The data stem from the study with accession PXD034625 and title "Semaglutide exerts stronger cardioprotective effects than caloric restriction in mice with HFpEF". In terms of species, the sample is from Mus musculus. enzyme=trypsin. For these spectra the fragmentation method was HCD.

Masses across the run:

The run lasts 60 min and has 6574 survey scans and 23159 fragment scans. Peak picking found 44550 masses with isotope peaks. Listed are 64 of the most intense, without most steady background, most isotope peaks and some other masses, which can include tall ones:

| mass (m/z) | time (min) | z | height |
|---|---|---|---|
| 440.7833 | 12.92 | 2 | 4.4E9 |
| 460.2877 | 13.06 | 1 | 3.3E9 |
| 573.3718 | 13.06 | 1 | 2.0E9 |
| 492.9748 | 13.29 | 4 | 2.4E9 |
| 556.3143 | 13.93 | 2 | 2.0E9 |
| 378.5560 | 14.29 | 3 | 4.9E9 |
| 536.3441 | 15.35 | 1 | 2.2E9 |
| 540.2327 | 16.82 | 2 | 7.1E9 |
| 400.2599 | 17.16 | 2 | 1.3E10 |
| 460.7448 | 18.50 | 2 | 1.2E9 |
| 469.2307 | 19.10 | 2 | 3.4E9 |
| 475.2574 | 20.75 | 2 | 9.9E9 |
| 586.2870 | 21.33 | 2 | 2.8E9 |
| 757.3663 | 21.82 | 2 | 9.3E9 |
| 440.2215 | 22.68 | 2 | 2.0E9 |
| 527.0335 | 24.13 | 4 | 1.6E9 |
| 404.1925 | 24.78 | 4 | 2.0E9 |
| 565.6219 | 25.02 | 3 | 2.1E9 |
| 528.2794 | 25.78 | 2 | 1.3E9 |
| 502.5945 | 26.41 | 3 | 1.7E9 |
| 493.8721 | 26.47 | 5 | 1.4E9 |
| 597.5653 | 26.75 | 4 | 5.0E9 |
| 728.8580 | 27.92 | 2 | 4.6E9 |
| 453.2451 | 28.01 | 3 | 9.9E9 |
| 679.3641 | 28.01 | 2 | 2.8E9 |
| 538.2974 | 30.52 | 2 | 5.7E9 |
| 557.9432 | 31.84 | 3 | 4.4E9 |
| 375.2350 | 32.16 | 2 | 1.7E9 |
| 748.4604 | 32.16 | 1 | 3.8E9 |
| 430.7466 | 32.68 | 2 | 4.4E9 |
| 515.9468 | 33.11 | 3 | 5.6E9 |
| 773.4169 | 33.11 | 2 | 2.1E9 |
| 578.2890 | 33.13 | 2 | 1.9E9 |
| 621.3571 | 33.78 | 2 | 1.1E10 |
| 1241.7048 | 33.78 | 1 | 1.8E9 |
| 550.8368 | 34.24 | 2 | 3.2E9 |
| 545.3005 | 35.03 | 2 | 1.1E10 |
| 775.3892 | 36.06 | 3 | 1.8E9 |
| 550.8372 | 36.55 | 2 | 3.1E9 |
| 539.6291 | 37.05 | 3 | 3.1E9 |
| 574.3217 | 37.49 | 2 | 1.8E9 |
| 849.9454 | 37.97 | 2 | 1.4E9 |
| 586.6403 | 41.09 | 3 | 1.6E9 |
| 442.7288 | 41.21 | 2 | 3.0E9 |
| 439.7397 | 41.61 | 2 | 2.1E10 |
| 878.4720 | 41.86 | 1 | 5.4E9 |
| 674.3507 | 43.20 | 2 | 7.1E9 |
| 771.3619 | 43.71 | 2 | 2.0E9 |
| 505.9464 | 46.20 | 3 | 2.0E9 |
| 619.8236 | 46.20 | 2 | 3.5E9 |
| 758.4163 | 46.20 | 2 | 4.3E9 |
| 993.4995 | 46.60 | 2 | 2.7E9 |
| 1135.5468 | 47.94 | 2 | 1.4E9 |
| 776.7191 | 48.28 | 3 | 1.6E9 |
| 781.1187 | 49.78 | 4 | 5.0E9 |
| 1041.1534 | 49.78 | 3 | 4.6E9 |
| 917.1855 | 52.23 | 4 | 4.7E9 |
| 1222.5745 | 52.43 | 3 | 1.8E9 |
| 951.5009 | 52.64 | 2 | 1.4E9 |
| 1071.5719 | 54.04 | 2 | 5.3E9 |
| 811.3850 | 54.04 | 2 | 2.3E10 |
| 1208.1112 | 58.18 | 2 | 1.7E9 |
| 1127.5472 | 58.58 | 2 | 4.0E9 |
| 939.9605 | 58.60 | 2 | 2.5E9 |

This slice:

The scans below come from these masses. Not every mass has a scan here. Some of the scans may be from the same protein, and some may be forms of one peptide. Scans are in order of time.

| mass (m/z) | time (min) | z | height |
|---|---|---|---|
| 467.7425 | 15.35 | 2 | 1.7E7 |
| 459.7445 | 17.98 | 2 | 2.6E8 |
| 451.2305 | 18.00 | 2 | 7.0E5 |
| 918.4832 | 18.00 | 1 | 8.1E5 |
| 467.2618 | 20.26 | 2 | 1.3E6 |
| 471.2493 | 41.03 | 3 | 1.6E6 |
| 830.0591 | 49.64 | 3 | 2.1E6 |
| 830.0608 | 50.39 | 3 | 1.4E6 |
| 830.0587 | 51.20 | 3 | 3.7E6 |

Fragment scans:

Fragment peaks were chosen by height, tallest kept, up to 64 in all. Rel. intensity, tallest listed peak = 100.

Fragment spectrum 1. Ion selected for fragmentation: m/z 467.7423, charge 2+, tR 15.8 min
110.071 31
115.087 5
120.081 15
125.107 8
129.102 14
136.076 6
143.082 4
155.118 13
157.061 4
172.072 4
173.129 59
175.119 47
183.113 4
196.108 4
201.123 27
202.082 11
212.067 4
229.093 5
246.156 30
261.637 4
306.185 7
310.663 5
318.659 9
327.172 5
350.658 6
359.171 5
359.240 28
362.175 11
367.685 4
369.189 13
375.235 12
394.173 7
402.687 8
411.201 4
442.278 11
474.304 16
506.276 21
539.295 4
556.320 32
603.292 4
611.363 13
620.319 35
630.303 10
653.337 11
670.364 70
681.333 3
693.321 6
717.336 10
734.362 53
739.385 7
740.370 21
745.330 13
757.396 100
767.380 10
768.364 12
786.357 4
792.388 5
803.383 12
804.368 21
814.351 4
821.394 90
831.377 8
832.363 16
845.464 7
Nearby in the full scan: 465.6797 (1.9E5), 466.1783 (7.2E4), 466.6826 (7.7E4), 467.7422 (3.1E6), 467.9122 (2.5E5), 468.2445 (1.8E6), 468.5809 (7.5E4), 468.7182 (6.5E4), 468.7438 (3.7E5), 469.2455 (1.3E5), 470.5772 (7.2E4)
Fragment annotation:
ion	m/z
y_1	175.119
y_2	246.156
y_3	359.240
y_4	506.276
y_5	620.319
y_5^2	310.663
y_6	734.362
y_6^2	367.685
y_7	821.394
y_7^2	411.201
b_2	201.123
y_4-CH4SO	442.278
y_5-CH4SO	556.320
y_5-NH3	603.292
y_6-CH4SO	670.364
y_6-NH3	717.336
y_6-NH3^2	359.171
y_7-CH4SO	757.396
y_7-H2O	803.383
y_7-NH3	804.368
y_7-NH3^2	402.687
b_2-H2O	183.113
a_2	173.129
int(SN)	202.082
int(NN)	229.093
Potential peptides:
* LSNNM[Oxidation]LAR (near certain, 99%)
From: Carboxypeptidase N subunit 2 (Cpn2, Q9DBB9)

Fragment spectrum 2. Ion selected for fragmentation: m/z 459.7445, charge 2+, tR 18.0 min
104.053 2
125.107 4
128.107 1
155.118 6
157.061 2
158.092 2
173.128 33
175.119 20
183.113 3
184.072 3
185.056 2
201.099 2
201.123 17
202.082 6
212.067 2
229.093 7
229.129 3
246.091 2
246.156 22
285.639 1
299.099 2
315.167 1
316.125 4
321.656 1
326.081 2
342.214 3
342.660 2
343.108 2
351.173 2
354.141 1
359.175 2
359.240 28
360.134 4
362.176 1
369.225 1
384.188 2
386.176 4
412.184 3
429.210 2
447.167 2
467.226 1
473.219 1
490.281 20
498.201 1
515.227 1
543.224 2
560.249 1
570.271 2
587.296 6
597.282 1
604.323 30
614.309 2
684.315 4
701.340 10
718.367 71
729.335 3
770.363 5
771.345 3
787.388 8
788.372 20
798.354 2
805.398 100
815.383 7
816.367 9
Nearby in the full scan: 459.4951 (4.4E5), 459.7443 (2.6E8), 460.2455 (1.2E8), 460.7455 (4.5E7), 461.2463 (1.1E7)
Compared with scan 1, the neutral mass is about 16.00 Da lighter. The peaks in common include that scan's b_2, y_1, y_2 and y_3. Shifted by that mass: scan 1's y_4 to 490.281, y_5 to 604.323, y_6 to 718.367, y_7 to 805.398.
Fragment annotation:
ion	m/z
y_1	175.119
y_2	246.156
y_3	359.240
y_4	490.281
y_5	604.323
y_6	718.367
y_7	805.398
b_2	201.123
b_3	315.167
b_4	429.210
b_5	560.249
y_1-NH3	158.092
y_2-NH3	229.129
y_3-NH3	342.214
y_5-NH3	587.296
y_6-NH3	701.340
y_6-NH3^2	351.173
y_7-H2O	787.388
y_7-NH3	788.372
b_2-H2O	183.113
b_4-NH3	412.184
b_5-NH3	543.224
a_2	173.128
int(SN-H2O)	184.072
int(NN-CO)	201.099
int(SN)	202.082
int(NN)	229.093
int(NM)	246.091
int(SNN)	316.125
int(NML)	359.175
int(NNM)	360.134
int(SNNM)	447.167
int(NNML)	473.219
imm. M	104.053
Potential peptides:
* LSNNMLAR (near certain, 99%)
From: Carboxypeptidase N subunit 2 (Cpn2, Q9DBB9)

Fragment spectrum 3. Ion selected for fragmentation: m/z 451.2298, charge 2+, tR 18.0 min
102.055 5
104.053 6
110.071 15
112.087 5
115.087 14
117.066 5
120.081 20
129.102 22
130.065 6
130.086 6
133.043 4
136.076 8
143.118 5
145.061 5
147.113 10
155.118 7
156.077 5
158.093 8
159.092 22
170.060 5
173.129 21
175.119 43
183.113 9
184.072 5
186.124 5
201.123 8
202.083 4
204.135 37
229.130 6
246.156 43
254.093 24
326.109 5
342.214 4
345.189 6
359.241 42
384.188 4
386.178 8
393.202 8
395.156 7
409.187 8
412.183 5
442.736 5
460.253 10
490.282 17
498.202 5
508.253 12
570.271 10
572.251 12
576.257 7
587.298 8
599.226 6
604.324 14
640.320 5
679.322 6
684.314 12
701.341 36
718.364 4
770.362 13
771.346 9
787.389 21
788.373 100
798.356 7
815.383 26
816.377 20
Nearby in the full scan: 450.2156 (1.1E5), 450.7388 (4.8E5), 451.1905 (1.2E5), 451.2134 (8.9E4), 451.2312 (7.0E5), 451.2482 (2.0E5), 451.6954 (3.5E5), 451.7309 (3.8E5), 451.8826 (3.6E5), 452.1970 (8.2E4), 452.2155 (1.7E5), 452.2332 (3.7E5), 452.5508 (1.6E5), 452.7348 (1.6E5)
Relative to scan 2, this peptide measures about 17.03 Da lighter. The peaks in common include that scan's b_2, y_1, y_2, y_3, y_4 and y_5. Shifted by that mass: scan 2's b_4 to 412.183, y_6 to 701.341, y_7 to 788.373.
Fragment annotation:
ion	m/z
y_1	175.119
y_2	246.156
y_3	359.241
y_4	490.282
y_5	604.324
y_6	701.341
y_7	788.373
b_2	201.123
b_4	412.183
y_1-NH3	158.093
y_2-NH3	229.130
y_3-NH3	342.214
y_5-NH3	587.298
y_6-NH3	684.314
y_7-H2O	770.362
y_7-NH3	771.346
y_7-NH3^2	386.178
b_2-H2O	183.113
b_4-NH3	395.156
a_2	173.129
a_4	384.188
imm. M	104.053
imm. R-NH3	112.087
Potential peptides:
* LSN[Ammonia-loss]NMLAR (toss-up, 55%)
* LSNN[Ammonia-loss]MLAR (long shot, 20%)
From: Carboxypeptidase N subunit 2 (Cpn2, Q9DBB9), if the peptide is right

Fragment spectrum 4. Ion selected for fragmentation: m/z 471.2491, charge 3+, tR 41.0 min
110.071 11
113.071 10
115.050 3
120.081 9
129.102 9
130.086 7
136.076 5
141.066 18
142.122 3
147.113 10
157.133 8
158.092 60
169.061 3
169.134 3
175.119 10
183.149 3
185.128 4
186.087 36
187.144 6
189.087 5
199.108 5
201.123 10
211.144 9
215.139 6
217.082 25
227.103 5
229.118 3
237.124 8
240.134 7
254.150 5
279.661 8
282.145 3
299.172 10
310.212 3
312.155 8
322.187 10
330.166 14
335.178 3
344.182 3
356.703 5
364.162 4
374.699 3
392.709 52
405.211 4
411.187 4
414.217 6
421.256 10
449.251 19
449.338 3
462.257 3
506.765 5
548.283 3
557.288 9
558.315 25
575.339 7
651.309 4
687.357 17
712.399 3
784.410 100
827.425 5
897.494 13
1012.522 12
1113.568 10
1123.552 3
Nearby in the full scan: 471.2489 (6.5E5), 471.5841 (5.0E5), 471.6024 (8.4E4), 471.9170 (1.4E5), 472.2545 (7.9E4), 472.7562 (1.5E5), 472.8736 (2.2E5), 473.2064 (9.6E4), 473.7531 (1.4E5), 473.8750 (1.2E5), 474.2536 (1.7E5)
Fragment annotation:
ion	m/z
y_1	175.119
y_2	322.187
y_3	421.256
y_4	558.315
y_4^2	279.661
y_5	687.357
y_5^2	344.182
y_6	784.410
y_6^2	392.709
y_7	897.494
y_7^2	449.251
y_8	1012.522
y_8^2	506.765
y_9	1113.568
y_9^2	557.288
b_2	186.087
b_3	299.172
y_5-H2O^2	335.178
y_9-H2O^2	548.283
b_2-NH3	169.061
b_3-NH3	282.145
a_2	158.092
int(AI-CO)	157.133
int(LP-CO)	183.149
int(AI)	185.128
int(IT-CO)	187.144
int(TD-CO)	189.087
int(PE-CO)	199.108
int(DL-CO)	201.123
int(LP)	211.144
int(IT)	215.139
int(TD)	217.082
int(PE)	227.103
int(DL)	229.118
int(ITD-H2O)	312.155
int(ITD)	330.166
int(PEH)	364.162
imm. H	110.071
imm. F	120.081
Potential peptides:
* NAITDLPEHVFR (near certain, 99%)
From: Carboxypeptidase N subunit 2 (Cpn2, Q9DBB9)

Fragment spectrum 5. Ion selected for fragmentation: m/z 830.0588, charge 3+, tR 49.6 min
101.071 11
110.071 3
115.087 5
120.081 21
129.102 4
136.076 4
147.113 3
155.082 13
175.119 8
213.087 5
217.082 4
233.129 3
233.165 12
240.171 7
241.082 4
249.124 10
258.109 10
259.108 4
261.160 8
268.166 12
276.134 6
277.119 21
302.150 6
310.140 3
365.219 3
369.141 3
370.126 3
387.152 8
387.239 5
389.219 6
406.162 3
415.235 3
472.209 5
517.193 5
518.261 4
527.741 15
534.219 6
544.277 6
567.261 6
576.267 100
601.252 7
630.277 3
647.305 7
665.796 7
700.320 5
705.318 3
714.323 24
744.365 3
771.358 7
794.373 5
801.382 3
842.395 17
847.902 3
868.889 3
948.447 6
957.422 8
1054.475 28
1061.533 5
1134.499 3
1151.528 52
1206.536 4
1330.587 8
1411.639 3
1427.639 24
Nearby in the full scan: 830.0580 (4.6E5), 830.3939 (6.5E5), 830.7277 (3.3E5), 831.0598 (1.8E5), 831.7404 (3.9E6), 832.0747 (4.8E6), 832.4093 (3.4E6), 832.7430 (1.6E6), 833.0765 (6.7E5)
Fragment annotation: none
Potential peptides: not identified

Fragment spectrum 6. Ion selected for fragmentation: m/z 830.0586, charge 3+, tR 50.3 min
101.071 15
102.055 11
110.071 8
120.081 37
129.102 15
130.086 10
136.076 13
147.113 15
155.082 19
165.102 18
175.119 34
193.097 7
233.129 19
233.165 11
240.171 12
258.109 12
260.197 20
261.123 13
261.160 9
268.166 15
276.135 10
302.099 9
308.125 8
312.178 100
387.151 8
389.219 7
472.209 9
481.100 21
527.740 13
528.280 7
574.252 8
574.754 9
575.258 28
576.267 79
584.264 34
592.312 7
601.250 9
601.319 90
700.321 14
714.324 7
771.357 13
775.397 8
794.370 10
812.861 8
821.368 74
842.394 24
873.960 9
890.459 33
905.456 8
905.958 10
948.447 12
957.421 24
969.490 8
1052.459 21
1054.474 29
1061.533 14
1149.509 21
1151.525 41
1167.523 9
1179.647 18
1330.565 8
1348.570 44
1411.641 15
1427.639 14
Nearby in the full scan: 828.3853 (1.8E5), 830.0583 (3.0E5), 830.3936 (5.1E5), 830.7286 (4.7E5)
Fragment annotation:
ion	m/z
y_1	175.119
y_2	312.178
y_3	472.209
y_4	601.250
y_5	700.321
y_6	771.357
y_7	842.394
y_8	957.421
y_9	1054.474
y_9^2	527.740
y_10	1151.525
y_10^2	576.267
y_12	1427.639
y_12^2	714.324
b_2	261.160
b_3	389.219
b_6	794.370
b_8	948.447
b_9	1061.533
a_2	233.165
int(PG)	155.082
int(YP-CO)	233.129
int(QE)	258.109
int(YP)	261.123
int(PGI)	268.166
int(FQ)	276.135
int(QEE)	387.151
imm. Q	101.071
imm. E	102.055
imm. H	110.071
imm. F	120.081
imm. Y	136.076
Potential peptides:
* LFQEEFPGIP[Oxidation]YPPDAAVEC[Carbamidomethyl]HR (toss-up, 55%)
* LFQEEFPGIPYP[Oxidation]PDAAVEC[Carbamidomethyl]HR (long shot, 15%)
From: Hemopexin (Hpx, Q91X72), if the peptide is right

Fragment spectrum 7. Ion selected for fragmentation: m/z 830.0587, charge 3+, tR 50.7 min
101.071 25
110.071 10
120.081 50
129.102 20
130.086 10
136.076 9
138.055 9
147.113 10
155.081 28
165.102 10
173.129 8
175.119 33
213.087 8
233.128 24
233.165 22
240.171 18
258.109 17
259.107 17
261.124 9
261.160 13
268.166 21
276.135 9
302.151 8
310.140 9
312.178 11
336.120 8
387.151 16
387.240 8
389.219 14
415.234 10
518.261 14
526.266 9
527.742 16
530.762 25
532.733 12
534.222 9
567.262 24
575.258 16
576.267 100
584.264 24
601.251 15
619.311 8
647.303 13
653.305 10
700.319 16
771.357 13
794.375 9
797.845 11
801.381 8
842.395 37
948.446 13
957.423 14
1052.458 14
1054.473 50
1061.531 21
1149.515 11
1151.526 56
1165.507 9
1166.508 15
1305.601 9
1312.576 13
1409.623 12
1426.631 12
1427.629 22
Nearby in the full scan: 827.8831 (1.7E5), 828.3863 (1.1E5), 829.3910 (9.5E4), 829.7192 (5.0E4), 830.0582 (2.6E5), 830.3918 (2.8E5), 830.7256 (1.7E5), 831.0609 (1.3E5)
Fragment annotation:
ion	m/z
y_1	175.119
y_2	312.178
y_4	601.251
y_5	700.319
y_6	771.357
y_7	842.395
y_8	957.423
y_9	1054.473
y_9^2	527.742
y_10	1151.526
y_10^2	576.267
y_12	1427.629
b_2	261.160
b_3	389.219
b_4	518.261
b_5	647.303
b_6	794.375
b_8	948.446
b_9	1061.531
y_10-H2O^2	567.262
y_12-H2O	1409.623
a_2	233.165
a_5	619.311
int(PG)	155.081
int(PD)	213.087
int(YP-CO)	233.128
int(QE)	258.109
int(YP)	261.124
int(PGI)	268.166
int(FQ)	276.135
int(FPG)	302.151
int(PPD)	310.140
int(QEE)	387.151
int(FPGI)	415.234
int(FQEE)	534.222
imm. Q	101.071
imm. H	110.071
imm. F	120.081
imm. Y	136.076
Potential peptides:
* LFQEEFPGIP[Oxidation]YPPDAAVEC[Carbamidomethyl]HR (likely, 70%)
From: Hemopexin (Hpx, Q91X72), if the peptide is right

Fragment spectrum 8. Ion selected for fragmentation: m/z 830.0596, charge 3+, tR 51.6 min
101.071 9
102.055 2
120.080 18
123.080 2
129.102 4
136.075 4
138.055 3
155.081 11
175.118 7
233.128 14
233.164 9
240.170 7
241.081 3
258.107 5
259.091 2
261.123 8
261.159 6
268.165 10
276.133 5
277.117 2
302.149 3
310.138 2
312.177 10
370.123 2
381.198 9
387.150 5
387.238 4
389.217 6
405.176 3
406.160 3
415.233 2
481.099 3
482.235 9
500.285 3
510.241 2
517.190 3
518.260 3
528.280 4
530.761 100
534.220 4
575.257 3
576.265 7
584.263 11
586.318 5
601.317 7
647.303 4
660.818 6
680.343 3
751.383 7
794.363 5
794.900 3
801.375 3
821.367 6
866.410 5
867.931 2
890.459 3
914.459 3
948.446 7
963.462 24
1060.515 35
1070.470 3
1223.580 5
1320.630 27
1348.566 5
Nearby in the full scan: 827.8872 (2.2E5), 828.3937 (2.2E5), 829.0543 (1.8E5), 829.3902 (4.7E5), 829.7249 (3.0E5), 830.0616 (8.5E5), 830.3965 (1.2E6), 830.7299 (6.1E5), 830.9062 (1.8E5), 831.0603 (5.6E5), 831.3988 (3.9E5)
Fragment annotation:
ion	m/z
y_1	175.118
y_2	312.177
y_9	1070.470
y_10^2	584.263
b_2	261.159
b_3	389.217
b_4	518.260
b_5	647.303
b_6	794.363
b_8	948.446
y_10-H2O^2	575.257
a_2	233.164
imm. Q	101.071
imm. E	102.055
imm. F	120.080
imm. Y	136.075
Potential peptides:
* LFQEEFPGIPYPP[Oxidation]DAAVEC[Carbamidomethyl]HR (toss-up, 45%)
* LFQEEFP[Oxidation]GIPYPPDAAVEC[Carbamidomethyl]HR (long shot, 10%)
From: Hemopexin (Hpx, Q91X72), if the peptide is right

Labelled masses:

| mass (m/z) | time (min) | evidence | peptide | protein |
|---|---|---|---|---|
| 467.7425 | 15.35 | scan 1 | LSNNM[Oxidation]LAR | Cpn2 |
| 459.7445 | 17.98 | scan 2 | LSNNMLAR | Cpn2 |
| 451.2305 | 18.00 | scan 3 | LSN[Ammonia-loss]NMLAR (uncertain) | Cpn2, if the peptide is right |
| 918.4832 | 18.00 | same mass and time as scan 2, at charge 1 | LSNNMLAR | Cpn2 |
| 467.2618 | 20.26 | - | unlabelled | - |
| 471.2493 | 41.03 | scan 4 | NAITDLPEHVFR | Cpn2 |
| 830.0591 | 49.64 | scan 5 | unlabelled | - |
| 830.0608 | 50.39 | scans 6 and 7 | LFQEEFPGIP[Oxidation]YPPDAAVEC[Carbamidomethyl]HR (uncertain) | Hpx, if the peptide is right |
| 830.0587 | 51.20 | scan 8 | LFQEEFPGIPYPP[Oxidation]DAAVEC[Carbamidomethyl]HR (only a guess) | Hpx, if the peptide is right |

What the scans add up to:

- Scans 1, 2 and 4: 2 peptides of Carboxypeptidase N subunit 2 (Cpn2, Q9DBB9). These scans cover residues 200-207 and 323-334 of its 547 residues. Scan 3 may belong here too.